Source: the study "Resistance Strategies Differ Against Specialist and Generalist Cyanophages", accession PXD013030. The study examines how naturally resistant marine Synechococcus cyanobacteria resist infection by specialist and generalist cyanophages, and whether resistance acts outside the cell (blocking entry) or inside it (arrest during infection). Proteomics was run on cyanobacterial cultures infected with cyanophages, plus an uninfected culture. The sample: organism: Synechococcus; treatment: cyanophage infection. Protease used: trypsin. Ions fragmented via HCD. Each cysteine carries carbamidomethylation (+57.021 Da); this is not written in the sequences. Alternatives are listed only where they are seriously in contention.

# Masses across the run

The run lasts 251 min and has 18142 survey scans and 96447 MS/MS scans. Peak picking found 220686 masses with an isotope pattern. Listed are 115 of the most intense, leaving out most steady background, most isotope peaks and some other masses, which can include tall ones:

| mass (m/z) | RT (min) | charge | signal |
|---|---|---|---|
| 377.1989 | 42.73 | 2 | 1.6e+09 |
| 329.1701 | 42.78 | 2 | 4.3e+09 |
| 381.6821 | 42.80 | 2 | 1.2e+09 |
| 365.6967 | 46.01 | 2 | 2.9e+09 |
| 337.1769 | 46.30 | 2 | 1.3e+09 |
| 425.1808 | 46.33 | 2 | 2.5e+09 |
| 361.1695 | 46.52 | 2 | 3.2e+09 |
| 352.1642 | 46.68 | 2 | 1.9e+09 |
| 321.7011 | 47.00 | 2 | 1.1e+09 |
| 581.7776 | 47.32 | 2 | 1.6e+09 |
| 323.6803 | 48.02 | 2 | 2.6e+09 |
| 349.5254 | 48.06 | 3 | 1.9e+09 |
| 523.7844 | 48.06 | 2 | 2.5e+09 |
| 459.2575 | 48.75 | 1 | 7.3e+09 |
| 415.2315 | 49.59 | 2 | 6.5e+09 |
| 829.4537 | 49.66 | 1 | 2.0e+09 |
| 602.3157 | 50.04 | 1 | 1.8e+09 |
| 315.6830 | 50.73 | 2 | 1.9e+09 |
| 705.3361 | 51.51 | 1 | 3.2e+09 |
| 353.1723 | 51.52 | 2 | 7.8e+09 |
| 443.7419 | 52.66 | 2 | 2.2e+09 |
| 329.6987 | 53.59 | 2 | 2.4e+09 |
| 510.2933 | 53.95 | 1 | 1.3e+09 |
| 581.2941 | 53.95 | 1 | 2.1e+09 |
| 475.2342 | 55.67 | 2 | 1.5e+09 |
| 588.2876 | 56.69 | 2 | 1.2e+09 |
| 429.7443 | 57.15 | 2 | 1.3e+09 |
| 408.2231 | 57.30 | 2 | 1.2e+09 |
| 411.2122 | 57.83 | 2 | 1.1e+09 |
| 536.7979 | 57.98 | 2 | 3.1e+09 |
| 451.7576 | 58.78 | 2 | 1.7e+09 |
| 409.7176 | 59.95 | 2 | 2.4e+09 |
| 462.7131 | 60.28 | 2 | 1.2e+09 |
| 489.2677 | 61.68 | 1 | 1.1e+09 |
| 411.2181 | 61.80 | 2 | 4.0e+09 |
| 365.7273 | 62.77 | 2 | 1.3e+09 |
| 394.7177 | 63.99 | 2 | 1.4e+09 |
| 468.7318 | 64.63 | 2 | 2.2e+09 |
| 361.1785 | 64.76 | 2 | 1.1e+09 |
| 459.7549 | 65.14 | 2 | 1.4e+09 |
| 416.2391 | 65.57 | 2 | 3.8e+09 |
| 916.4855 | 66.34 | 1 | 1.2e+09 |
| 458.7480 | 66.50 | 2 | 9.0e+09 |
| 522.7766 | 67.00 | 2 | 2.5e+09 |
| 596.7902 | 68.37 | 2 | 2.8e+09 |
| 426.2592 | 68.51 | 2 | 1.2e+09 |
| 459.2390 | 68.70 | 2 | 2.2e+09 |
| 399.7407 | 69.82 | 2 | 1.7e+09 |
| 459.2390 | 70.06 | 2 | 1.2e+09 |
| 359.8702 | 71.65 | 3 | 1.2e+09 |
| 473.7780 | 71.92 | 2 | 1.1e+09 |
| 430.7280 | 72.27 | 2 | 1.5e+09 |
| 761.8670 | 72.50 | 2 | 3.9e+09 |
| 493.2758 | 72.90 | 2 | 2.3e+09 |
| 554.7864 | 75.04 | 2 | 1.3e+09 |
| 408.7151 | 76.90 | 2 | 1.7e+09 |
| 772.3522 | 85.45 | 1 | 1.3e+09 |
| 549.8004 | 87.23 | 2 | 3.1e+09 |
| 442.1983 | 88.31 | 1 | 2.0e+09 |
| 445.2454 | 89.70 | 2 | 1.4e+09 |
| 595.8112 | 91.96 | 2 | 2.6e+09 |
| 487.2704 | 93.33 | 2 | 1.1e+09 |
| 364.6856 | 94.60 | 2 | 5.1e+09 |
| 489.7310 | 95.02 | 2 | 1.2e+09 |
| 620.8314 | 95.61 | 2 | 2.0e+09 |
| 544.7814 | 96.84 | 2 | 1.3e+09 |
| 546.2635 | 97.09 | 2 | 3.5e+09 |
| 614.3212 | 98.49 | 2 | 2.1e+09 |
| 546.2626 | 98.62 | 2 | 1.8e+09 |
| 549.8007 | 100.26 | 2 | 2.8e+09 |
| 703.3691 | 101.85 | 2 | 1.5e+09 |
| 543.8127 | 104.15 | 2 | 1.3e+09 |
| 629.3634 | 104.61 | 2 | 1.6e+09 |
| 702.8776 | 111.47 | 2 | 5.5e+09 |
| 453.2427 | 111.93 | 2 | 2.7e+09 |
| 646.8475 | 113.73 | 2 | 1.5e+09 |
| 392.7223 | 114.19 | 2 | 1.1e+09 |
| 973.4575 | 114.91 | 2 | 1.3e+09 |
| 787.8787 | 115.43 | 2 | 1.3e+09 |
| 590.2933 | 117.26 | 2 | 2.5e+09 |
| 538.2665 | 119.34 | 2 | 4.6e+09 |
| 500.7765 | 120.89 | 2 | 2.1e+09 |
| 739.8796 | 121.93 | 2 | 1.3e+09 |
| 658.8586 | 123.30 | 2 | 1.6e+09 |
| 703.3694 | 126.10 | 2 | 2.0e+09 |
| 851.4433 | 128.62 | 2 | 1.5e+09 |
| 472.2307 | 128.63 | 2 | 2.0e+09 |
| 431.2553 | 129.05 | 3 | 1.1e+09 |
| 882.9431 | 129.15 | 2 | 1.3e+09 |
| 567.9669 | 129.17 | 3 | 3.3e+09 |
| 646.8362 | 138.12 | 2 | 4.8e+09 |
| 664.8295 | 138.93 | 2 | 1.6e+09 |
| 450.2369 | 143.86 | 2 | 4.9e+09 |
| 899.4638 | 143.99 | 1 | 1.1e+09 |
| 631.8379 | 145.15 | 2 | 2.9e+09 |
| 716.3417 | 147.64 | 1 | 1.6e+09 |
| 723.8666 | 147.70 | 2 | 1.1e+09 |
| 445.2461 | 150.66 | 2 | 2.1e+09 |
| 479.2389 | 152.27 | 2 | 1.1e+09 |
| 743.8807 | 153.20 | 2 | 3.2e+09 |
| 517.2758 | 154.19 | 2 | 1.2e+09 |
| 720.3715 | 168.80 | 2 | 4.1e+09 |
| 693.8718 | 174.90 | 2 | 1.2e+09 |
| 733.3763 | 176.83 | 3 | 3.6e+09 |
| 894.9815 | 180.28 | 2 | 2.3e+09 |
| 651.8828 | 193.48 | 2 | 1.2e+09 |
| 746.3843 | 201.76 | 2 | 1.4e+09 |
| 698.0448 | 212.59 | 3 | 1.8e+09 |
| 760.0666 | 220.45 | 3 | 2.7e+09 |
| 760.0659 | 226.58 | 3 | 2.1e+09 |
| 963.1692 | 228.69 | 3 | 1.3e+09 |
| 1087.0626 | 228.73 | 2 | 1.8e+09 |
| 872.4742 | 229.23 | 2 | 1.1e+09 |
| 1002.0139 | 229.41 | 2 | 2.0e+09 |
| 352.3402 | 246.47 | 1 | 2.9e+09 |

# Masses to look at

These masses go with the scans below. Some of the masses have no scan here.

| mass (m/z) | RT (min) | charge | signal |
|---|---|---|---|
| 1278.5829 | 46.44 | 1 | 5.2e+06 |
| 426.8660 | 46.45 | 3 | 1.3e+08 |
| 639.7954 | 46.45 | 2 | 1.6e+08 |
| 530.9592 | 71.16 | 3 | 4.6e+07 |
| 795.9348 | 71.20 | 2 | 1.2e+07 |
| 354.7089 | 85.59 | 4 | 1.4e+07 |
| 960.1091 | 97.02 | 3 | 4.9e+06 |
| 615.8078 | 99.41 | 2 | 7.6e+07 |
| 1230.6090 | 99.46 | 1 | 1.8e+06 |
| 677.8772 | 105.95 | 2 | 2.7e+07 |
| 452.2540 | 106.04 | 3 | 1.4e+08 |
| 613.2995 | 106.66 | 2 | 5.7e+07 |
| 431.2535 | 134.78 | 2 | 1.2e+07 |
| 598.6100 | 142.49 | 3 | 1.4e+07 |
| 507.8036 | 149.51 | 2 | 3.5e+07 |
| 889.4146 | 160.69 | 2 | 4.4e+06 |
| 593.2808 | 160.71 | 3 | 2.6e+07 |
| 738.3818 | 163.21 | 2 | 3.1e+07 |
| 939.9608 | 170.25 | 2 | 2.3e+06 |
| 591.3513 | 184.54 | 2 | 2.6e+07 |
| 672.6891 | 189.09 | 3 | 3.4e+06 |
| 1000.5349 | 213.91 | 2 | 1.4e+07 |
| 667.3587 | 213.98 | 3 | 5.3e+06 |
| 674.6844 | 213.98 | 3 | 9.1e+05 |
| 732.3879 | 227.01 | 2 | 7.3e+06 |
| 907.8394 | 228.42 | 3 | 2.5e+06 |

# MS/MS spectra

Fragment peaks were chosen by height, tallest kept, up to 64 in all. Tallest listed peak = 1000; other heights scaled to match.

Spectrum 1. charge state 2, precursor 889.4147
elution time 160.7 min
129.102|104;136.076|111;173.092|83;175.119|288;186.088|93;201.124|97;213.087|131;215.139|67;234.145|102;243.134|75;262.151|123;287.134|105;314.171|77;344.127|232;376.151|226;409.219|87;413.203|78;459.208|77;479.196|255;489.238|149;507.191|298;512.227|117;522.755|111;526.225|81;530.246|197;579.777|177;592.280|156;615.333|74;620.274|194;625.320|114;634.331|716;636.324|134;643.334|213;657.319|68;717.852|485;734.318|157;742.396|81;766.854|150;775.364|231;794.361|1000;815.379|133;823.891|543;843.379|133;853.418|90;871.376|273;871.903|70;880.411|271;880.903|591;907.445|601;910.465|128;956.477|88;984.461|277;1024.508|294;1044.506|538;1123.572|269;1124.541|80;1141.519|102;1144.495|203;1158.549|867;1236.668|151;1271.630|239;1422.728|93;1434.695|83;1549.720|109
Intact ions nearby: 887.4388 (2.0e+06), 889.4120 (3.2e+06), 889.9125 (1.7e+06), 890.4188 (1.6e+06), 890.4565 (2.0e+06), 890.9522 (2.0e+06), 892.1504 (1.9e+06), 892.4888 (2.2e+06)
Peak identities: y(1)+ +R = 175.119; y(2)+ +S = 262.151; y(3)+ +F = 409.219; y(5)+ +PQ = 634.331; y(6)+ +C = 794.361; y(7)+ +I = 907.445; y(8)+ +H = 1044.506; y(8)++ = 522.755; y(9)+ +N = 1158.549; y(9)++ = 579.777; y(10)+ +I = 1271.630; y(10)++ = 636.324; y(11)+ +Y = 1434.695; y(11)++ = 717.852; y(12)+ +D = 1549.720; y(12)++ = 775.364; y(13)++ +P = 823.891; b(3)+ +MPD = 344.127; b(4)+ +Y = 507.191; b(5)+ +I = 620.274; b(6)+ +N = 734.318; b(7)+ +H = 871.376; b(8)+ +I = 984.461; b(9)+ +C = 1144.495; y(9)-NH3+ = 1141.519; y(12)-NH3++ = 766.854; y(13)-NH3++ = 815.379; a(4)+ = 479.196; a(5)+ = 592.280; a(7)+ = 843.379; p-H2O++ = 880.411; p-NH3++ = 880.903; int(PD) = 213.087; int(PDY) = 376.151; int(PDYI) = 489.238; Imm-Y = 136.076
Sequences that fit: {"MPDYINHICPQFSR": 0.99}

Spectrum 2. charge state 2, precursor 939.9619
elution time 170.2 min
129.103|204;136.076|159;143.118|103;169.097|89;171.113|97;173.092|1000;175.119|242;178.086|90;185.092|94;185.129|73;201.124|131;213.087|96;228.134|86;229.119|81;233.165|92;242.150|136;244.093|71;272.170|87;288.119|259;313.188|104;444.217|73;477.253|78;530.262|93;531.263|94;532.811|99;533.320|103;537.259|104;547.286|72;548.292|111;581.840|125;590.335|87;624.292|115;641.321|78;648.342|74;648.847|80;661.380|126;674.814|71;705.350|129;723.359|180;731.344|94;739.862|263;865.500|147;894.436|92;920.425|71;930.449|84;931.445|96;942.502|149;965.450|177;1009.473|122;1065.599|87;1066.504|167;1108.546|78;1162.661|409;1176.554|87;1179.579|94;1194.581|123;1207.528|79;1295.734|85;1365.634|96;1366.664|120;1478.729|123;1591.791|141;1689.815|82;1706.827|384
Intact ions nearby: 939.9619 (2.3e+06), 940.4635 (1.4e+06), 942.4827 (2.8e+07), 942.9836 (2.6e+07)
Peak identities: y(2)+ +PG = 173.092; y(3)+ +D = 288.119; b(4)+ = 537.259; b(5)+ +S = 624.292; b(6)+ +V = 723.359; b(8)+ +GN = 894.436; b(9)+ +A = 965.450; b(10)+ +T = 1066.504; b(11)+ +Q = 1194.581; b(13)+ +GN = 1365.634; b(14)+ +L = 1478.729; b(14)++ = 739.862; b(15)+ +L = 1591.791; b(16)+ +D = 1706.827; b(6)-H2O+ = 705.350; b(11)-H2O+ = 1176.554; b(13)-NH3++ = 674.814; b(14)-NH3++ = 731.344; b(16)-NH3+ = 1689.815; p-NH3++ = 931.445; int(DP-CO) = 185.092; int(LD-CO) = 201.124; int(DP) = 213.087; int(NL) = 228.134; int(LD) = 229.119
Sequences that fit: {"HVNWSVGNATQGNLLDPG": 0.99}

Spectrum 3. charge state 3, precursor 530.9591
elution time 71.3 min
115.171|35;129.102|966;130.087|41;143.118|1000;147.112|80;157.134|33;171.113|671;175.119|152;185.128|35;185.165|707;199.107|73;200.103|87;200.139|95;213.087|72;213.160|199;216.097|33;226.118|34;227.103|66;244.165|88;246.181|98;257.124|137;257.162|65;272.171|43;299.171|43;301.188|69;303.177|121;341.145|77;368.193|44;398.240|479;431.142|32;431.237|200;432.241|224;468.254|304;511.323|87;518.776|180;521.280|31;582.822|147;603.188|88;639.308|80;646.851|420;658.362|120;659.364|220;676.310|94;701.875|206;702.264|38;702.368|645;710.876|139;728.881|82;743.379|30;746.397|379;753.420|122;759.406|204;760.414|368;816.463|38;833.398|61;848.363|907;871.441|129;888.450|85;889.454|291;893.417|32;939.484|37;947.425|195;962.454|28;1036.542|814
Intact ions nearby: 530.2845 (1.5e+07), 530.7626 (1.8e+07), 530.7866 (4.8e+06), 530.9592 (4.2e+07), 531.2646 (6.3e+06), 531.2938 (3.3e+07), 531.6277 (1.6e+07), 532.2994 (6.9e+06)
Peak identities: y(1)+ +K = 147.112; y(2)+ +P = 244.165; y(3)+ +G = 301.188; y(4)+ +P = 398.240; y(5)+ +L = 511.323; y(8)+ +GGQ = 753.420; y(10)+ +GE = 939.484; y(11)+ +P = 1036.542; y(11)++ = 518.776; y(12)++ +K = 582.822; y(14)++ +GA = 646.851; y(15)++ +Q = 710.876; y(16)++ +A = 746.397; b(2)+ +VA = 171.113; b(3)+ +Q = 299.171; y(1)-H2O+ = 129.102; y(1)-NH3+ = 130.087; y(15)-H2O++ = 701.875; y(15)-NH3++ = 702.368; a(2)+ = 143.118; int(AQ) = 200.103; int(AK) = 200.139; int(AQG) = 257.124; int(GAK) = 257.162; int(PGEG) = 341.145
Sequences that fit: {"VAQGAKPGEGGQLPGPK": 0.99}

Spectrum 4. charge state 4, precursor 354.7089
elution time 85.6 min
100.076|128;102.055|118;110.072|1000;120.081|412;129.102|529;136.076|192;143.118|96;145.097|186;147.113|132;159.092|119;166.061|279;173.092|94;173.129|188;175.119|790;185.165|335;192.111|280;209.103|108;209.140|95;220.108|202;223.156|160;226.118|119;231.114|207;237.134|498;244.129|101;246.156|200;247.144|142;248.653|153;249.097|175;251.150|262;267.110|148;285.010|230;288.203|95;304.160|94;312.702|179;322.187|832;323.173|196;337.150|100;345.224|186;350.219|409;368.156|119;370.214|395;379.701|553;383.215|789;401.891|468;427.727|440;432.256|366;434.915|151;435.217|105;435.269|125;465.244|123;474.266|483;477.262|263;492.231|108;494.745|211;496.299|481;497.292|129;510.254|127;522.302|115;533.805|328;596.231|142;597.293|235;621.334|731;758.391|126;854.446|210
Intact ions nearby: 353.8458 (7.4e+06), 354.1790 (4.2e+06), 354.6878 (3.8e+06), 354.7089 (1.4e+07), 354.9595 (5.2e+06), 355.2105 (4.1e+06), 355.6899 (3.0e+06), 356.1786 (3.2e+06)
Peak identities: y(1)+ +R = 175.119; y(2)+ +A = 246.156; y(3)+ +H = 383.215; y(3)++ = 192.111; y(4)+ +I = 496.299; y(4)++ = 248.653; y(5)++ +K = 312.702; y(6)++ +D = 370.214; y(6)+++ = 247.144; y(7)+ +D = 854.446; y(7)++ = 427.727; y(8)++ +V = 477.262; y(9)++ +L = 533.805; y(10)+++ +H = 401.891; y(11)+++ +V = 434.915; b(3)+ +LVH = 350.219; a(2)+ = 185.165; int(HA) = 209.103; int(VH-CO) = 209.140; int(HL-CO) = 223.156; int(VH) = 237.134; int(DK) = 244.129; int(HL) = 251.150; int(IHA) = 322.187; int(HLVD) = 465.244; Imm-H = 110.072
Sequences that fit: {"LVHLVDDKIHAR": 0.99}

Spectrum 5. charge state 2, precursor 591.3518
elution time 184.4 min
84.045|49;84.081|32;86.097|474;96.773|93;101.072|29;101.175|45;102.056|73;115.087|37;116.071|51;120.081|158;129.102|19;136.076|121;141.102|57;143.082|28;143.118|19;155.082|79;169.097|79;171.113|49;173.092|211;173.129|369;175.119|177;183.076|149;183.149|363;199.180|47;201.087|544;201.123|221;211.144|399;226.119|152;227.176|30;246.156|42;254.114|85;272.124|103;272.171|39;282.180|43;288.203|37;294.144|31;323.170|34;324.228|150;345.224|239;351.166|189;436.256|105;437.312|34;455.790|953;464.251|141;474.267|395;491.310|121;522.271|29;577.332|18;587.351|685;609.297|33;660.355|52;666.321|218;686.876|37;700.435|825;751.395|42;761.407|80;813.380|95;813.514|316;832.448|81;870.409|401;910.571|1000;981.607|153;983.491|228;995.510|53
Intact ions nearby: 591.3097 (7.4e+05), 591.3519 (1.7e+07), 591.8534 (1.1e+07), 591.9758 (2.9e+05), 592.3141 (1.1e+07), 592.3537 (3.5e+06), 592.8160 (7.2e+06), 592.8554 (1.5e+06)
Peak identities: y(1)+ +R = 175.119; y(2)+ +L = 288.203; y(3)+ +G = 345.224; y(4)+ +E = 474.267; y(5)+ +L = 587.351; y(6)+ +L = 700.435; y(7)+ +L = 813.514; y(8)+ +P = 910.571; y(8)++ = 455.790; y(9)+ +A = 981.607; y(9)++ = 491.310; b(2)+ +EA = 201.087; b(3)+ +A = 272.124; b(2)-H2O+ = 183.076; b(3)-H2O+ = 254.114; b(4)-H2O+ = 351.166; b(5)-H2O+ = 464.251; b(6)-H2O+ = 577.332; a(1)+ = 102.056; a(2)+ = 173.092; int(AA-CO) = 115.087; int(AP-CO) = 141.102; int(AA) = 143.082; int(GL-CO) = 143.118; int(AP) = 169.097; int(GL) = 171.113; int(PL-CO) = 183.149; int(LL-CO) = 199.180; int(PL) = 211.144; int(LL) = 227.176; int(APL) = 282.180; int(PLL) = 324.228; int(PLLL) = 437.312; Imm-E-H2O = 84.045; Imm-L/I = 86.097
Sequences that fit: {"EAAPLLLEGLR": 0.99}

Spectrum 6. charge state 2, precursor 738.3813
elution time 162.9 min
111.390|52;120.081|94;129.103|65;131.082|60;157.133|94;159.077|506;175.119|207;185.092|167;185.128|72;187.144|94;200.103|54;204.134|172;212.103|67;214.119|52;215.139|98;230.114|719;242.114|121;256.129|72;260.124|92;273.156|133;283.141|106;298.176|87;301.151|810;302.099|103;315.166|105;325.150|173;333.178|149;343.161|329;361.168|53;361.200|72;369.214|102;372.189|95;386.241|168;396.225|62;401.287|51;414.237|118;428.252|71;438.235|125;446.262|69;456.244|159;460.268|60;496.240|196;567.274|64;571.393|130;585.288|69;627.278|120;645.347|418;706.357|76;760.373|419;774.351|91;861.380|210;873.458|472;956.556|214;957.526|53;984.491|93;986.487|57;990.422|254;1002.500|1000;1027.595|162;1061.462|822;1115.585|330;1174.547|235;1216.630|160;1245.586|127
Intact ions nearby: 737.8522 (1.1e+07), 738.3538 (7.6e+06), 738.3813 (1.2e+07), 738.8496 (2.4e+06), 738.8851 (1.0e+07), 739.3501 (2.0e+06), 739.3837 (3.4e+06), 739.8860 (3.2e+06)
Peak identities: y(1)+ +R = 175.119; y(2)+ +W = 361.200; y(3)+ +V = 460.268; y(5)+ +GQ = 645.347; y(6)+ +D = 760.373; y(7)+ +L = 873.458; y(8)+ +E = 1002.500; y(9)+ +I = 1115.585; y(10)+ +T = 1216.630; b(2)+ +TG = 159.077; b(3)+ +T = 260.124; b(4)+ +T = 361.168; y(8)-H2O+ = 984.491; b(3)-H2O+ = 242.114; b(4)-H2O+ = 343.161; b(5)-H2O+ = 456.244; b(6)-H2O+ = 585.288; a(2)+ = 131.082; a(4)+ = 333.178
Sequences that fit: {"TGTTIELDGQVWR": 0.99}

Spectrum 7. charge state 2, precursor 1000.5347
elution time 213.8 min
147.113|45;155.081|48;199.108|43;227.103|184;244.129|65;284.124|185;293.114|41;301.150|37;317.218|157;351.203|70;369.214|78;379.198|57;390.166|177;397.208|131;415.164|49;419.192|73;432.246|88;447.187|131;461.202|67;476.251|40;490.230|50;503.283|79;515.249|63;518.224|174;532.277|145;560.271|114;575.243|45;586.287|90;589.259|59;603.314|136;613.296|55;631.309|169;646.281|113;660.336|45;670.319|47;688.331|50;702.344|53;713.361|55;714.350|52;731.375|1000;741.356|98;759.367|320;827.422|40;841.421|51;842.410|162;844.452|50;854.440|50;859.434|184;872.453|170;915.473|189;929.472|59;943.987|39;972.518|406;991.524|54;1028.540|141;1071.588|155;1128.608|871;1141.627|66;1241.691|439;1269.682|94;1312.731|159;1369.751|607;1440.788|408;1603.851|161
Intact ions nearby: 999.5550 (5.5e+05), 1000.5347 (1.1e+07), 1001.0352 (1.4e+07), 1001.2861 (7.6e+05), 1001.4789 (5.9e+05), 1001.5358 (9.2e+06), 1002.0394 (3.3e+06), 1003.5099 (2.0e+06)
Peak identities: y(1)+ +K = 147.113; y(3)+ +GL = 317.218; y(4)+ +D = 432.246; y(5)+ +A = 503.283; y(7)+ +PM = 731.375; y(8)+ +Q = 859.434; y(9)+ +L = 972.518; y(10)+ +V = 1071.588; y(11)+ +G = 1128.608; y(12)+ +L = 1241.691; y(13)+ +A = 1312.731; y(14)+ +G = 1369.751; y(15)+ +A = 1440.788; y(16)+ +Y = 1603.851; y(18)++ +PE = 915.473; y(19)++ +G = 943.987; b(4)+ = 397.208; b(5)+ +Y = 560.271; b(6)+ +A = 631.309; b(7)+ +G = 688.331; b(8)+ +A = 759.367; b(9)+ +L = 872.453; b(10)+ +G = 929.472; b(11)+ +V = 1028.540; b(12)+ +L = 1141.627; b(13)+ +Q = 1269.682; y(7)-H2O+ = 713.361; y(7)-NH3+ = 714.350; y(8)-H2O+ = 841.421; y(8)-NH3+ = 842.410; b(4)-H2O+ = 379.198; b(6)-H2O+ = 613.296; b(7)-H2O+ = 670.319; b(8)-H2O+ = 741.356; b(9)-H2O+ = 854.440; a(4)+ = 369.214; a(5)+ = 532.277; a(6)+ = 603.314; a(7)+ = 660.336; a(9)+ = 844.452; p-H2O++ = 991.524; int(GP) = 155.081; int(PE-CO) = 199.108; int(PE) = 227.103; int(GPE) = 284.124; int(EY) = 293.114; int(PEY) = 390.166; int(PMAD) = 415.164; int(GPEY) = 447.187; int(PEYA) = 461.202; int(PEYAG) = 518.224; int(PEYAGA) = 589.259
Sequences that fit: {"IGPEYAGALGVLQPMADGLK": 0.99}

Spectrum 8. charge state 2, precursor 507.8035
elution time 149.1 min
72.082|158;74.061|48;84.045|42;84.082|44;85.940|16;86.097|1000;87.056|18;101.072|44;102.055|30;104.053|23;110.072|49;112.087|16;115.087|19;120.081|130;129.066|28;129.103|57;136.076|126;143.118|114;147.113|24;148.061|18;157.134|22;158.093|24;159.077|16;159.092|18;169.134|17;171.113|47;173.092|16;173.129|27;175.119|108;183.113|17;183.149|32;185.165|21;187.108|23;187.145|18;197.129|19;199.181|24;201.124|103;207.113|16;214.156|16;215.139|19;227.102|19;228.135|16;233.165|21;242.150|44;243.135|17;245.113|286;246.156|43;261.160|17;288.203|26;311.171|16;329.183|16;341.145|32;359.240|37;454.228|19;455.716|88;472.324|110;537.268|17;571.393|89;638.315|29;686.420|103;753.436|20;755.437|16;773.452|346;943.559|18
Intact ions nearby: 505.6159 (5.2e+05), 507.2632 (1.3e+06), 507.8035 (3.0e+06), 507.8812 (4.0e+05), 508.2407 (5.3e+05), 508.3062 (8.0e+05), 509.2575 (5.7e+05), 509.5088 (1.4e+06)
Peak identities: y(1)+ +R = 175.119; y(2)+ +A = 246.156; y(3)+ +I = 359.240; y(4)+ +L = 472.324; y(5)+ +V = 571.393; y(6)+ +D = 686.420; y(7)+ +S = 773.452; y(9)+ +GI = 943.559; b(2)+ +AG = 129.066; b(3)+ +I = 242.150; b(4)+ +S = 329.183; y(1)-NH3+ = 158.093; y(7)-H2O+ = 755.437; b(4)-H2O+ = 311.171; a(2)+ = 101.072; a(3)+ = 214.156; int(GI-CO) = 143.118; int(GI) = 171.113; int(IS-CO) = 173.129; int(IS-H2O) = 183.113; int(IS) = 201.124; Imm-V = 72.082; Imm-L/I = 86.097; Imm-R-NH3 = 112.087
Sequences that fit: {"AGISDVLIAR": 0.99}

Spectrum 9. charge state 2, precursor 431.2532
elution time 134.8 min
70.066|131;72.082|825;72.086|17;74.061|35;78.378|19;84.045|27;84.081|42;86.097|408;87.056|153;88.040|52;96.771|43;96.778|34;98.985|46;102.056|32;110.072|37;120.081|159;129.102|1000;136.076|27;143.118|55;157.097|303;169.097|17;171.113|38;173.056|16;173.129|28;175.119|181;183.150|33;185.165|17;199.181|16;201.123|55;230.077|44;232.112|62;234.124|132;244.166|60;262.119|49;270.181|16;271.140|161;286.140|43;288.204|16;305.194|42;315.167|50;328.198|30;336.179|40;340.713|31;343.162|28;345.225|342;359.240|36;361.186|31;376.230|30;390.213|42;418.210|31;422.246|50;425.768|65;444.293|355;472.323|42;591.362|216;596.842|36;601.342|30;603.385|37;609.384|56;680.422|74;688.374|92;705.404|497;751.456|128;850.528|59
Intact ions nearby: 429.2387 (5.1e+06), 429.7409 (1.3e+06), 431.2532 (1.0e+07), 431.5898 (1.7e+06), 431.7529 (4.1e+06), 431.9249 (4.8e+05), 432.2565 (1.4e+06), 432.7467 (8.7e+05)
Peak identities: y(1)+ +R = 175.119; y(2)+ +L = 288.204; y(3)+ +G = 345.225; y(4)+ +V = 444.293; y(5)+ +F = 591.362; y(6)+ +N = 705.404; b(2)+ +GV = 157.097; b(3)+ +N = 271.140; b(4)+ +F = 418.210; y(3)-NH3+ = 328.198; y(6)-NH3+ = 688.374; a(2)+ = 129.102; a(4)+ = 390.213; p-H2O++ = 422.246; int(GL-CO) = 143.118; int(GL) = 171.113; int(NF-CO) = 234.124; int(NF) = 262.119; int(VGL) = 270.181; int(VNF) = 361.186; Imm-V = 72.082; Imm-L/I = 86.097; Imm-N = 87.056; Imm-F = 120.081
Sequences that fit: {"GVNFVGLR": 0.99}

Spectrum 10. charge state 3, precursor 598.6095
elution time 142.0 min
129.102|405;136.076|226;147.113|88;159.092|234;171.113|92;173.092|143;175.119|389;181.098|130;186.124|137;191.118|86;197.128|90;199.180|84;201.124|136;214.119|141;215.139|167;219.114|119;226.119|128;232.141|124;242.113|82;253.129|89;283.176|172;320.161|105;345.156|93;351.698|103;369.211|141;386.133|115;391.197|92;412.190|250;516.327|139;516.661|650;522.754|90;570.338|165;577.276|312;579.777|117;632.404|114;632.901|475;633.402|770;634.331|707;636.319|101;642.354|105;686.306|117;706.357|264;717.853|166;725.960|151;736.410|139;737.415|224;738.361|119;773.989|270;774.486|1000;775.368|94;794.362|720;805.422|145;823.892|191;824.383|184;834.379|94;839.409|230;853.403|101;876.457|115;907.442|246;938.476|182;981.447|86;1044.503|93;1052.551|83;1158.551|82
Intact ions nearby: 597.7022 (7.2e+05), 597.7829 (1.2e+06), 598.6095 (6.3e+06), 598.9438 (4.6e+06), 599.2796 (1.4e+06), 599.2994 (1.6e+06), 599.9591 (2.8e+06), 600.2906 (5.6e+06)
Compared with scan 1, the neutral mass is about 15.99 Da heavier. Recurring here: scan 1's y(8)+, y(8)++, y(9)+, y(9)++, y(10)++, y(11)++, y(12)++ and y(13)++.
Peak identities: y(1)+ +R = 175.119; y(5)+ = 634.331; y(6)+ +C = 794.362; y(7)+ +I = 907.442; y(8)+ +H = 1044.503; y(8)++ = 522.754; y(9)+ +N = 1158.551; y(9)++ = 579.777; y(10)++ +I = 636.319; y(11)++ +Y = 717.853; y(12)++ +D = 775.368; y(13)++ +P = 823.892; b(2)-CH4SO+ = 181.098; p-CH4SO+++ = 577.276; int(YIN) = 391.197; Imm-Y = 136.076
Sequences that fit: {"M(ox)PDYINHICPQFSR": 0.99}

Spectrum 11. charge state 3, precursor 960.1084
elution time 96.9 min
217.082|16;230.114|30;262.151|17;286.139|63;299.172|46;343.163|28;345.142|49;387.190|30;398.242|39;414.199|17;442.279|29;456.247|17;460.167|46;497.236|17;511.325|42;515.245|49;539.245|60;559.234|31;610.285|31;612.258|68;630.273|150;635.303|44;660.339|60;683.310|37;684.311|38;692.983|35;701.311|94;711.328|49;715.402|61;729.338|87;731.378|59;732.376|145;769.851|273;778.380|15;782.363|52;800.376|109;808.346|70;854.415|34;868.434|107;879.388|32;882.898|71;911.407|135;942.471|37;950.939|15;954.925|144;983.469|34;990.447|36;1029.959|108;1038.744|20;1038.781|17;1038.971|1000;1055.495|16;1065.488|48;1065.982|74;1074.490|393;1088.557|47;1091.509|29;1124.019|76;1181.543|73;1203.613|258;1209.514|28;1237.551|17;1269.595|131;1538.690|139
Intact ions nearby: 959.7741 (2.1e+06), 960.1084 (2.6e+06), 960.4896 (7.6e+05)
Peak identities: no assignments
Sequences that fit: no reliable match

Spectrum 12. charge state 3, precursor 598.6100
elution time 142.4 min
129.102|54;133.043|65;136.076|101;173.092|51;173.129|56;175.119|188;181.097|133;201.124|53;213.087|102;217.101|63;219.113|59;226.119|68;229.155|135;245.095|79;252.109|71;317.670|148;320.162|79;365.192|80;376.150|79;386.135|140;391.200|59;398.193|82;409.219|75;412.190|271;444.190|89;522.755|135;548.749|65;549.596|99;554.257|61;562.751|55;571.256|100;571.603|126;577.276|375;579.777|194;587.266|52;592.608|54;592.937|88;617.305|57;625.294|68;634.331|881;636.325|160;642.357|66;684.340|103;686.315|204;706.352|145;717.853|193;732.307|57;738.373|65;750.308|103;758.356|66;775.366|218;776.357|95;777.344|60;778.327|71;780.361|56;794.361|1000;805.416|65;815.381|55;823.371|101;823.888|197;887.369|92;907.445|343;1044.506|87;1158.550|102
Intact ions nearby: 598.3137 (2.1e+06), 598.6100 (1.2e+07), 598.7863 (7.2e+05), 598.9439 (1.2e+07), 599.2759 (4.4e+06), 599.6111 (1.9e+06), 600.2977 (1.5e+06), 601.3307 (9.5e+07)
The same precursor as scan 10 and at about the same time. Shared peaks include scan 10's y(8)+, y(8)++, y(9)+, y(9)++, y(10)++, y(11)++, y(12)++ and y(13)++.
Peak identities: y(1)+ +R = 175.119; y(3)+ +FS = 409.219; y(5)+ +PQ = 634.331; y(5)++ = 317.670; y(6)+ +C = 794.361; y(7)+ +I = 907.445; y(8)+ +H = 1044.506; y(8)++ = 522.755; y(9)+ +N = 1158.550; y(9)++ = 579.777; y(10)++ +I = 636.325; y(11)++ +Y = 717.853; y(12)++ +D = 775.366; y(13)++ +P = 823.888; y(13)+++ = 549.596; b(2)+ +M(ox)P = 245.095; b(6)+ = 750.308; b(7)+ +H = 887.369; b(7)++ = 444.190; y(5)-NH3+ = 617.305; y(6)-H2O+ = 776.357; y(6)-NH3+ = 777.344; y(13)-NH3++ = 815.381; b(2)-CH4SO+ = 181.097; b(6)-CH4SO+ = 686.315; b(6)-H2O+ = 732.307; b(7)-CH4SO+ = 823.371; a(2)+ = 217.101; p-CH4SO+++ = 577.276; p-H2O+++ = 592.608; p-NH3+++ = 592.937; int(PD) = 213.087; int(PQ) = 226.119; int(NH) = 252.109; int(INH) = 365.192; int(PDY) = 376.150; int(YIN) = 391.200; Imm-C(cam) = 133.043; Imm-Y = 136.076
Sequences that fit: {"M(ox)PDYINHICPQFSR": 0.99}

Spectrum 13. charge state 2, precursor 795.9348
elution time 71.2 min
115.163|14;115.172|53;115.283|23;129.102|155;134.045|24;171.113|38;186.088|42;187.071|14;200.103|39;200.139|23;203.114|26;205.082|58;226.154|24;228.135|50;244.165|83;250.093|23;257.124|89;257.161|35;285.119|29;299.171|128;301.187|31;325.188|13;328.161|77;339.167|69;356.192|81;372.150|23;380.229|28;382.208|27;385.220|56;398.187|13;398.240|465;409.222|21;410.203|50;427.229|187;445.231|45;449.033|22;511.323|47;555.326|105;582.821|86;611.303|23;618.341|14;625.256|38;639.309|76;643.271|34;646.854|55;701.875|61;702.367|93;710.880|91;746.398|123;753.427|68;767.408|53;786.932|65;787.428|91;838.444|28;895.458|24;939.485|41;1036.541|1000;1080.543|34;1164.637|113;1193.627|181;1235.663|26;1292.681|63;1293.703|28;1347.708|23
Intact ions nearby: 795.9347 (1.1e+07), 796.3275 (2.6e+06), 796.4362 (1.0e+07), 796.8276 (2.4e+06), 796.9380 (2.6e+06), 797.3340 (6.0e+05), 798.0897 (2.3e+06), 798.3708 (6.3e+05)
The same neutral mass as scan 3, in a different charge state and at about the same time. Shared peaks include scan 3's y(5)+, y(8)+, y(10)+, y(11)+, y(12)++, y(14)++, y(15)++ and y(16)++.
Peak identities: y(2)+ +PK = 244.165; y(3)+ +G = 301.187; y(4)+ +P = 398.240; y(5)+ +L = 511.323; y(8)+ +GGQ = 753.427; y(10)+ +GE = 939.485; y(11)+ +P = 1036.541; y(12)+ +K = 1164.637; y(12)++ = 582.821; y(13)+ +A = 1235.663; y(13)++ = 618.341; y(14)++ +G = 646.854; y(15)++ +Q = 710.880; y(16)++ +A = 746.398; b(2)+ +VA = 171.113; b(3)+ +Q = 299.171; b(4)+ +G = 356.192; b(5)+ +A = 427.229; b(6)+ +K = 555.326; b(9)+ +PGE = 838.444; b(10)+ +G = 895.458; b(12)+ +GQ = 1080.543; b(13)+ +L = 1193.627; b(15)+ +PG = 1347.708; y(1)-H2O+ = 129.102; y(2)-H2O+ = 226.154; y(4)-H2O+ = 380.229; y(15)-H2O++ = 701.875; y(15)-NH3++ = 702.367; b(4)-NH3+ = 339.167; b(5)-H2O+ = 409.222; b(5)-NH3+ = 410.203; p-H2O++ = 786.932; int(QG) = 186.088; int(GE) = 187.071; int(AQ) = 200.103; int(AK) = 200.139; int(AQG) = 257.124; int(GAK) = 257.161; int(AQGA) = 328.161; int(EGGQ) = 372.150; int(QGAK) = 385.220; p-H2O++ iso1 = 787.428
Sequences that fit: {"VAQGAKPGEGGQLPGPK": 0.99}

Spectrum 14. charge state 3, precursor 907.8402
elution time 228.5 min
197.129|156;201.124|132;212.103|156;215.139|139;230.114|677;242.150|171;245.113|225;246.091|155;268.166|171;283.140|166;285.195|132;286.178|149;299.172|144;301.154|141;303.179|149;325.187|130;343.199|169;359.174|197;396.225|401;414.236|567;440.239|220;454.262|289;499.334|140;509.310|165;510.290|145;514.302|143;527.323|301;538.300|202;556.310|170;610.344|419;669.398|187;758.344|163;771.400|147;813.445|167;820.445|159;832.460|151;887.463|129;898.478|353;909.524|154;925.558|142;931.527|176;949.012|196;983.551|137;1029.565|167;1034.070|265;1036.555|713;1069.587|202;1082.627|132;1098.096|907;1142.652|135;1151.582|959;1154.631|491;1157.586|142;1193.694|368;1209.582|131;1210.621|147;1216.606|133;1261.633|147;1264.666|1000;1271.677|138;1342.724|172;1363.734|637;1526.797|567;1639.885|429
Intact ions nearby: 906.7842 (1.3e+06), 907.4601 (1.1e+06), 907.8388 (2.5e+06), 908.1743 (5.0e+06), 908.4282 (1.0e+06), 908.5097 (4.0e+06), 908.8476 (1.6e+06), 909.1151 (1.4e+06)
Peak identities: y(2)+ +QR = 303.179; y(3)+ +H = 440.239; y(5)+ +GL = 610.344; y(8)++ +PSI = 454.262; y(9)+ +E = 1036.555; y(10)+ +D = 1151.582; y(11)+ +L = 1264.666; y(12)+ +V = 1363.734; y(13)+ +Y = 1526.797; y(14)+ +L = 1639.885; y(14)++ = 820.445; y(16)++ +GV = 898.478; y(17)++ +T = 949.012; y(19)++ +GL = 1034.070; y(20)++ +A = 1069.587; y(21)++ +G = 1098.096; y(22)++ +I = 1154.631; b(3)+ +LAT = 286.178; b(4)+ +Q = 414.236; b(5)+ +I = 527.323; b(11)+ = 983.551; b(12)+ +V = 1082.627; b(3)-H2O+ = 268.166; b(4)-H2O+ = 396.225; b(5)-H2O+ = 509.310; b(5)-NH3+ = 510.290; int(LT-H2O) = 197.129; int(SI) = 201.124; int(TQ-H2O) = 212.103; int(LT) = 215.139; int(TQ) = 230.114; int(QI) = 242.150; int(ATQ-H2O) = 283.140; int(QIG) = 299.172; int(ATQ) = 301.154; int(TQI-H2O) = 325.187; int(TQI) = 343.199
Sequences that fit: {"LATQIGAGLTGVLYVLDEPSIGLHQR": 0.99}

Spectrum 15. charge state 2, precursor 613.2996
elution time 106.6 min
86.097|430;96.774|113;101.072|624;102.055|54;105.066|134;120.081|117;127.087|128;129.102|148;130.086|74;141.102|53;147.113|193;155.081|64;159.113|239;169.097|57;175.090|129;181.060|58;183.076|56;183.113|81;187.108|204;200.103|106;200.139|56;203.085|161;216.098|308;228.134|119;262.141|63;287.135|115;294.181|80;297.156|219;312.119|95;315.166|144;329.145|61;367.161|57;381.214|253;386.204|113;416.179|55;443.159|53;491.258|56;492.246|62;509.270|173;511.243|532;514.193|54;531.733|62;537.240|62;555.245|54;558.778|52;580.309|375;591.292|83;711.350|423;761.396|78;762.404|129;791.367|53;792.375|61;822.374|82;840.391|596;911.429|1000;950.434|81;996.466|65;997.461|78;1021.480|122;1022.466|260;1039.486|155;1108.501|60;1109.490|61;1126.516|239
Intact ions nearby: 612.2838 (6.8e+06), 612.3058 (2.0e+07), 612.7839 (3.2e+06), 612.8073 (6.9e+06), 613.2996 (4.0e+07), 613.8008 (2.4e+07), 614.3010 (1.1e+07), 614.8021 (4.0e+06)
Peak identities: no assignments
Sequences that fit: none found

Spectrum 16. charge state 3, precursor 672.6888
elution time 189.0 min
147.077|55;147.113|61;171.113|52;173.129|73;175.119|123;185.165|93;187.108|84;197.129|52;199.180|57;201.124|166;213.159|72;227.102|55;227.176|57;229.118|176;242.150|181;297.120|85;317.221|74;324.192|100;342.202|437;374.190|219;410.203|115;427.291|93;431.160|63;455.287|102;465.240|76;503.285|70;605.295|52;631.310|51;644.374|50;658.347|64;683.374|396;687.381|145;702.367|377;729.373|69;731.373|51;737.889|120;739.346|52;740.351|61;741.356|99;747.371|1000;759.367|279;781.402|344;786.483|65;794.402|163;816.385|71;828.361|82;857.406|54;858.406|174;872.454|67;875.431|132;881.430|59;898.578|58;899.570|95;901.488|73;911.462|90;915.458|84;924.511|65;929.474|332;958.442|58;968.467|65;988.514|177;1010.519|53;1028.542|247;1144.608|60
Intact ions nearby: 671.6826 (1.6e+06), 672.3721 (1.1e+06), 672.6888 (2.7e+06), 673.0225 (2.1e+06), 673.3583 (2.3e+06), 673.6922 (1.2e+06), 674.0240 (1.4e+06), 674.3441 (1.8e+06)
Against scan 7, the neutral mass is about 15.99 Da heavier. Recurring here: scan 7's b(6)+, b(8)+, b(9)+, b(10)+, b(11)+, y(1)+, y(3)+ and y(5)+. Shifted by that mass: that scan's y(7)+ to 747.371, y(8)+ to 875.431, y(9)+ to 988.514, y(11)+ to 1144.608.
Peak identities: y(1)+ +K = 147.113; y(3)+ +GL = 317.221; y(5)+ +AD = 503.285; y(7)+ +PM(ox) = 747.371; y(7)++ = 374.190; y(8)+ +Q = 875.431; y(9)+ +L = 988.514; y(11)+ +GV = 1144.608; b(2)+ +IG = 171.113; b(6)+ = 631.310; b(8)+ +GA = 759.367; b(9)+ +L = 872.454; b(10)+ +G = 929.474; b(11)+ +V = 1028.542; y(7)-CH4SO+ = 683.374; y(8)-NH3+ = 858.406; y(9)-CH4SO+ = 924.511; b(8)-H2O+ = 741.356; b(10)-H2O+ = 911.462; a(8)+ = 731.373; int(VL-CO) = 185.165; int(VL) = 213.159; int(PE) = 227.102; int(LQ) = 242.150; int(PM(ox)AD) = 431.160
Sequences that fit: {"IGPEYAGALGVLQPM(ox)ADGLK": 0.99}

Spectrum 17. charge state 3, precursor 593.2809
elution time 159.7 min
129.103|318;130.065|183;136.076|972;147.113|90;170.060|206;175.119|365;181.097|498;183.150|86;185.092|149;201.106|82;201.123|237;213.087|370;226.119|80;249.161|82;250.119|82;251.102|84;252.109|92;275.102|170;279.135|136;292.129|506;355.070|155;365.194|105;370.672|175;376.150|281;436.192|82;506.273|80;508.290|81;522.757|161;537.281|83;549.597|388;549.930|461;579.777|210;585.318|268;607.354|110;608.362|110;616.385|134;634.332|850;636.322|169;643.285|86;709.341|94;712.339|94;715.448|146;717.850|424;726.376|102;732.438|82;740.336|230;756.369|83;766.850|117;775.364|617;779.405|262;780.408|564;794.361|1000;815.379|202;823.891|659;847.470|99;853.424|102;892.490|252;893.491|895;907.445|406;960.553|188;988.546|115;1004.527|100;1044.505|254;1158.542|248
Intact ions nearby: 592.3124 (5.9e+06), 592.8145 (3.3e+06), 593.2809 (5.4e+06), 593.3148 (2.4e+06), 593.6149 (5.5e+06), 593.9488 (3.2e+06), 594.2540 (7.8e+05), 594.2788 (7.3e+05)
The same neutral mass as scan 1, in a different charge state. The peaks in common include scan 1's y(8)+, y(8)++, y(9)+, y(9)++, y(10)++, y(11)++, y(12)++ and y(13)++.
Peak identities: y(1)+ +R = 175.119; y(4)+ +QFS = 537.281; y(5)+ +P = 634.332; y(6)+ +C = 794.361; y(7)+ +I = 907.445; y(8)+ +H = 1044.505; y(8)++ = 522.757; y(9)+ +N = 1158.542; y(9)++ = 579.777; y(10)++ +I = 636.322; y(11)++ +Y = 717.850; y(12)++ +D = 775.364; y(13)++ +P = 823.891; y(13)+++ = 549.597; b(7)++ = 436.192; y(11)-NH3++ = 709.341; y(12)-NH3++ = 766.850; y(13)-NH3++ = 815.379; a(2)+ = 201.106; int(PD-CO) = 185.092; int(PD) = 213.087; int(PQ) = 226.119; int(NH) = 252.109; int(INH) = 365.194; int(PDY) = 376.150; int(PDYINH) = 740.336; Imm-Y = 136.076; y(13)+++ iso1 = 549.930
Sequences that fit: {"MPDYINHICPQFSR": 0.99}

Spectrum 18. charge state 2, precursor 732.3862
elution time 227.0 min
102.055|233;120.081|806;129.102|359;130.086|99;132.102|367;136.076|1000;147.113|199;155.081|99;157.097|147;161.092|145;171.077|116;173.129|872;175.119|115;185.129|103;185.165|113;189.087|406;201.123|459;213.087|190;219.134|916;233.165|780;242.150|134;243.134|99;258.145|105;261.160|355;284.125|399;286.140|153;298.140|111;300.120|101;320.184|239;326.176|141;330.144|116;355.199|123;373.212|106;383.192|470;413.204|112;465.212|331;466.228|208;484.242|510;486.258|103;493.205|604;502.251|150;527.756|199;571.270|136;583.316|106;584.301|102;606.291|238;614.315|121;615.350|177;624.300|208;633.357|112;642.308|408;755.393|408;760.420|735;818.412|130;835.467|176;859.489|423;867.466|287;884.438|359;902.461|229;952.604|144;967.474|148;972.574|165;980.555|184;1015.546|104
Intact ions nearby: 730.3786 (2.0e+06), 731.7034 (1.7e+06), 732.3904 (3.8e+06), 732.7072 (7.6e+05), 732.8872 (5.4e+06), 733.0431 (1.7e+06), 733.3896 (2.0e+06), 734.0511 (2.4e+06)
Peak identities: y(1)+ +L = 132.102; y(2)+ +S = 219.134; y(3)+ +T = 320.184; b(2)+ +FL = 261.160; b(9)+ = 902.461; b(10)+ +I = 1015.546; y(2)-H2O+ = 201.123; a(2)+ = 233.165; int(PGE) = 284.125; int(GEV) = 286.140; int(PGEV) = 383.192; int(PGEVT) = 484.242; int(PGEVTS) = 571.270; Imm-E = 102.055; Imm-F = 120.081
Sequences that fit: {"FLPGEVTSAIETSL": 0.99}

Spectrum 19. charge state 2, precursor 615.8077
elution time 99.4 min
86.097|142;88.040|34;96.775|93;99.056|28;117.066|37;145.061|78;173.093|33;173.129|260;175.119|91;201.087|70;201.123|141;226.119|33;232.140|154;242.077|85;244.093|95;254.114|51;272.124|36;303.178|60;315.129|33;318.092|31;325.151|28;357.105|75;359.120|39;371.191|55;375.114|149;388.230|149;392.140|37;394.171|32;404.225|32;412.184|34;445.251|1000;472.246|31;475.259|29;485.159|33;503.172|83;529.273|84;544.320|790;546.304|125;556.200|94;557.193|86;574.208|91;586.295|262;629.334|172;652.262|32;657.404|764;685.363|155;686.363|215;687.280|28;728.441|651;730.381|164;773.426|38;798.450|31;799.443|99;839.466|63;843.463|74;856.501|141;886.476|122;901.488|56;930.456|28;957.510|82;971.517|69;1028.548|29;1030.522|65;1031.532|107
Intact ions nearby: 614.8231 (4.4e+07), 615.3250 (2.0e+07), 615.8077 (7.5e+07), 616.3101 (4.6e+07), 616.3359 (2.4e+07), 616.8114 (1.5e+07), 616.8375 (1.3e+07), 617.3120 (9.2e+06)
Peak identities: y(1)+ +R = 175.119; y(2)+ +G = 232.140; y(4)+ +GV = 388.230; y(5)+ +G = 445.251; y(6)+ +V = 544.320; y(7)+ +L = 657.404; y(8)+ +A = 728.441; y(9)+ +Q = 856.501; y(10)+ +D = 971.517; b(2)+ +GS = 145.061; b(4)+ +DD = 375.114; b(5)+ +Q = 503.172; b(6)+ +A = 574.208; y(9)-NH3+ = 839.466; b(3)-H2O+ = 242.077; b(4)-H2O+ = 357.105; b(5)-H2O+ = 485.159; b(6)-H2O+ = 556.200; a(2)+ = 117.066; int(DQ) = 244.093; int(DQA) = 315.129; int(SDD) = 318.092; int(DDQ) = 359.120; Imm-L/I = 86.097; Imm-D = 88.040
Sequences that fit: {"GSDDQALVGGVGR": 0.99}

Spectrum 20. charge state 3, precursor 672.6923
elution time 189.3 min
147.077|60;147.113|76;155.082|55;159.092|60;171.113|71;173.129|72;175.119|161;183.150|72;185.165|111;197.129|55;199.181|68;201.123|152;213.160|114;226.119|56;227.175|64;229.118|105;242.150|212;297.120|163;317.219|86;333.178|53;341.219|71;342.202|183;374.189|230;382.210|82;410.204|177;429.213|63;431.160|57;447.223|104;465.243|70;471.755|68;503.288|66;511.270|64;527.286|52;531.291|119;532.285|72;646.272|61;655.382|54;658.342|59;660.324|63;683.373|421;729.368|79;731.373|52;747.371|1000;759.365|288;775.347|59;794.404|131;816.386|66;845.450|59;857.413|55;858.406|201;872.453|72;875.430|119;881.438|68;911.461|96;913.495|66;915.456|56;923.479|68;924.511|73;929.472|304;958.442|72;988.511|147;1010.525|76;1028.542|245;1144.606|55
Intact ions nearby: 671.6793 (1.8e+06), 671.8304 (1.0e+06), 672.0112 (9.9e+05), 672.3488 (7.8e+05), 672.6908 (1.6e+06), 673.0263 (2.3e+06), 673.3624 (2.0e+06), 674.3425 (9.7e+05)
Same precursor as scan 16 and at about the same time. Recurring here: that scan's y(1)+, y(3)+, y(5)+, y(7)+, y(7)++, y(8)+, y(9)+ and y(11)+.
Peak identities: y(1)+ +K = 147.113; y(3)+ +GL = 317.219; y(5)+ +AD = 503.288; y(7)+ +PM(ox) = 747.371; y(7)++ = 374.189; y(8)+ +Q = 875.430; y(9)+ +L = 988.511; y(11)+ +GV = 1144.606; y(18)++ = 923.479; b(2)+ +IG = 171.113; b(8)+ = 759.365; b(9)+ +L = 872.453; b(10)+ +G = 929.472; b(11)+ +V = 1028.542; y(7)-CH4SO+ = 683.373; y(7)-H2O+ = 729.368; y(8)-H2O+ = 857.413; y(8)-NH3+ = 858.406; y(8)-H2O++ = 429.213; y(9)-CH4SO+ = 924.511; b(10)-H2O+ = 911.461; b(11)-H2O+ = 1010.525; a(8)+ = 731.373; int(GP) = 155.082; int(VL-CO) = 185.165; int(VL) = 213.160; int(QP) = 226.119; int(LQ) = 242.150; int(VLQ) = 341.219; int(PM(ox)AD) = 431.160
Sequences that fit: {"IGPEYAGALGVLQPM(ox)ADGLK": 0.99}

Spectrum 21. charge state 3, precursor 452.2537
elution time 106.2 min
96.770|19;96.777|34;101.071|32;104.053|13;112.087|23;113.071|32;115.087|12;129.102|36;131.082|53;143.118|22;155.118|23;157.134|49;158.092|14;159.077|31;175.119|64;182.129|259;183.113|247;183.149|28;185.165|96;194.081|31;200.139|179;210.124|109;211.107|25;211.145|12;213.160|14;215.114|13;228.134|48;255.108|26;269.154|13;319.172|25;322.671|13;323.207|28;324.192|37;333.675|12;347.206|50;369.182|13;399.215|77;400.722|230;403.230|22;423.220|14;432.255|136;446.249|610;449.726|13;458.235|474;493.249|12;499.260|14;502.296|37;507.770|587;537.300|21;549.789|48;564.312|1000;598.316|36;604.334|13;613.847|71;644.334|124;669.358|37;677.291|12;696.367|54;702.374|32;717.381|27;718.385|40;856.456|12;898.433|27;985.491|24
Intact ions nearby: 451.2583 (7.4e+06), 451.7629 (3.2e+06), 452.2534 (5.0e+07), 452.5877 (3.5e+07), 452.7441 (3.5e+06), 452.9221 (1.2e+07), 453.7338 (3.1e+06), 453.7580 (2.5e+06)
Peak identities: y(1)+ +R = 175.119; y(3)+ +SG = 319.172; y(4)+ +L = 432.255; y(6)+ +PD = 644.334; y(6)++ = 322.671; y(7)++ +R = 400.722; y(8)++ +D = 458.235; y(9)++ +V = 507.770; y(10)++ +L = 564.312; y(11)++ +V = 613.847; b(2)+ +QV = 228.134; y(1)-NH3+ = 158.092; y(2)-NH3+ = 215.114; y(8)-NH3+ = 898.433; y(8)-NH3++ = 449.726; y(9)-NH3++ = 499.260; b(2)-H2O+ = 210.124; b(2)-NH3+ = 211.107; b(3)-H2O+ = 323.207; b(3)-NH3+ = 324.192; b(5)-H2O+ = 537.300; b(6)-H2O++ = 347.206; a(1)+ = 101.071; a(2)+ = 200.139; p-H2O+++ = 446.249; int(VL-CO) = 185.165; int(VL) = 213.160; Imm-R-NH3 = 112.087
Sequences that fit: {"QVLVDRPDLSGR": 0.99}

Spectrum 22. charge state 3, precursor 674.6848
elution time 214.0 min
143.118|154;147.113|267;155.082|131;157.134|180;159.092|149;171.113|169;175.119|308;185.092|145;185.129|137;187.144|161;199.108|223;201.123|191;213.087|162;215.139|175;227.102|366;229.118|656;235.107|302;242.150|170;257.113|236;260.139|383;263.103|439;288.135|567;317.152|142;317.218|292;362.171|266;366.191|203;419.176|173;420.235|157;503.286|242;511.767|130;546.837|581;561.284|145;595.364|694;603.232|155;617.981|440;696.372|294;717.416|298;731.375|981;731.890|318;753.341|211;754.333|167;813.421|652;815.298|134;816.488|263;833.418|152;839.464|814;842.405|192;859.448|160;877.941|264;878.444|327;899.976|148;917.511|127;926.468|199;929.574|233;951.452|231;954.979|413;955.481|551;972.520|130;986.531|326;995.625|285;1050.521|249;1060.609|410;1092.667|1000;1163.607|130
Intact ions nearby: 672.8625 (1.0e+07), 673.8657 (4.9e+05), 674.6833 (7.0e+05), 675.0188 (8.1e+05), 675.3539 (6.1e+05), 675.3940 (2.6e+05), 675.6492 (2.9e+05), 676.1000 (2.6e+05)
Peak identities: no assignments
Sequences that fit: no reliable match

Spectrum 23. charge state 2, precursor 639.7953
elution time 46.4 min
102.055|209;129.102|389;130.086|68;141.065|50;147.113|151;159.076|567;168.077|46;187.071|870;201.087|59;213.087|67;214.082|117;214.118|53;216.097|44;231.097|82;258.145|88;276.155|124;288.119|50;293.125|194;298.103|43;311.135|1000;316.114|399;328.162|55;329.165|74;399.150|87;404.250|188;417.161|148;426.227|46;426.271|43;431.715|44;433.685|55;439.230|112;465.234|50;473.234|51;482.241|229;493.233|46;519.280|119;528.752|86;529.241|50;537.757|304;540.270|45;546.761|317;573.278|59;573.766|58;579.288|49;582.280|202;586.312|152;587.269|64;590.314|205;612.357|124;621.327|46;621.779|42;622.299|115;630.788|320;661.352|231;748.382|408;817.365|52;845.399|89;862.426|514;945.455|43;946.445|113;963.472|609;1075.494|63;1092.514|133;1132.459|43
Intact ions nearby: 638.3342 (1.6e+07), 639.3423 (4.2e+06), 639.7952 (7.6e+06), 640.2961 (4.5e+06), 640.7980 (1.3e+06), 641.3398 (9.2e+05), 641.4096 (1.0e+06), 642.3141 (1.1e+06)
Peak identities: y(1)+ +K = 147.113; y(2)+ +E = 276.155; y(3)+ +K = 404.250; y(4)+ +D = 519.280; y(5)+ +A = 590.314; y(7)+ +AS = 748.382; y(8)+ +N = 862.426; y(8)++ = 431.715; y(9)+ +T = 963.472; y(9)++ = 482.241; y(10)+ +E = 1092.514; y(10)++ = 546.761; y(11)++ +A = 582.280; b(2)+ +DA = 187.071; b(3)+ +E = 316.114; b(4)+ +T = 417.161; y(1)-H2O+ = 129.102; y(1)-NH3+ = 130.086; y(2)-H2O+ = 258.145; y(8)-NH3+ = 845.399; y(9)-H2O+ = 945.455; y(9)-NH3+ = 946.445; y(9)-H2O++ = 473.234; y(10)-NH3+ = 1075.494; y(10)-H2O++ = 537.757; y(11)-NH3++ = 573.766; b(3)-H2O+ = 298.103; b(4)-H2O+ = 399.150; a(2)+ = 159.076; a(3)+ = 288.119; p-H2O++ = 630.788; int(AE) = 201.087; int(ET-H2O) = 213.087; int(TN) = 216.097; int(ET) = 231.097; Imm-E = 102.055
Sequences that fit: {"DAETNASADKEK": 0.95}

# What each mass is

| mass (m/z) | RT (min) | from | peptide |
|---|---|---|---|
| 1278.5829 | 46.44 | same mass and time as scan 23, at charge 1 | DAETNASADKEK |
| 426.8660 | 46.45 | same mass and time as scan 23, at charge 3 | DAETNASADKEK |
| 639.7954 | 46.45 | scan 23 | DAETNASADKEK |
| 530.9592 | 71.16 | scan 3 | VAQGAKPGEGGQLPGPK |
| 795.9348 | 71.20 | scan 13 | VAQGAKPGEGGQLPGPK |
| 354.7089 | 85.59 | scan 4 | LVHLVDDKIHAR |
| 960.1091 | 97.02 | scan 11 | not assigned |
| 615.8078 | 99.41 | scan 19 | GSDDQALVGGVGR |
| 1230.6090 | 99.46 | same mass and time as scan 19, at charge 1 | GSDDQALVGGVGR |
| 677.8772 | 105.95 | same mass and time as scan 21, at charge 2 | QVLVDRPDLSGR |
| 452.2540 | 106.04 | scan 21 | QVLVDRPDLSGR |
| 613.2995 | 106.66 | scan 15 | not assigned |
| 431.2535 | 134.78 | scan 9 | GVNFVGLR |
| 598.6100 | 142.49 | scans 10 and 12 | M(ox)PDYINHICPQFSR |
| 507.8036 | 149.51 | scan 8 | AGISDVLIAR |
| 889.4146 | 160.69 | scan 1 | MPDYINHICPQFSR |
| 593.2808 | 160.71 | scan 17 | MPDYINHICPQFSR |
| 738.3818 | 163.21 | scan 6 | TGTTIELDGQVWR |
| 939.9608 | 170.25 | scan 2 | HVNWSVGNATQGNLLDPG |
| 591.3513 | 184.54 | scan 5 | EAAPLLLEGLR |
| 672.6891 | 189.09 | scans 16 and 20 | IGPEYAGALGVLQPM(ox)ADGLK |
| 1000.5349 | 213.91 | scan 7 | IGPEYAGALGVLQPMADGLK |
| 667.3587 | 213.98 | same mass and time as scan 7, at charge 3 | IGPEYAGALGVLQPMADGLK |
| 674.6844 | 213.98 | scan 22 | not assigned |
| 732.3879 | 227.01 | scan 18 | FLPGEVTSAIETSL |
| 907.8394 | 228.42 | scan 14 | LATQIGAGLTGVLYVLDEPSIGLHQR |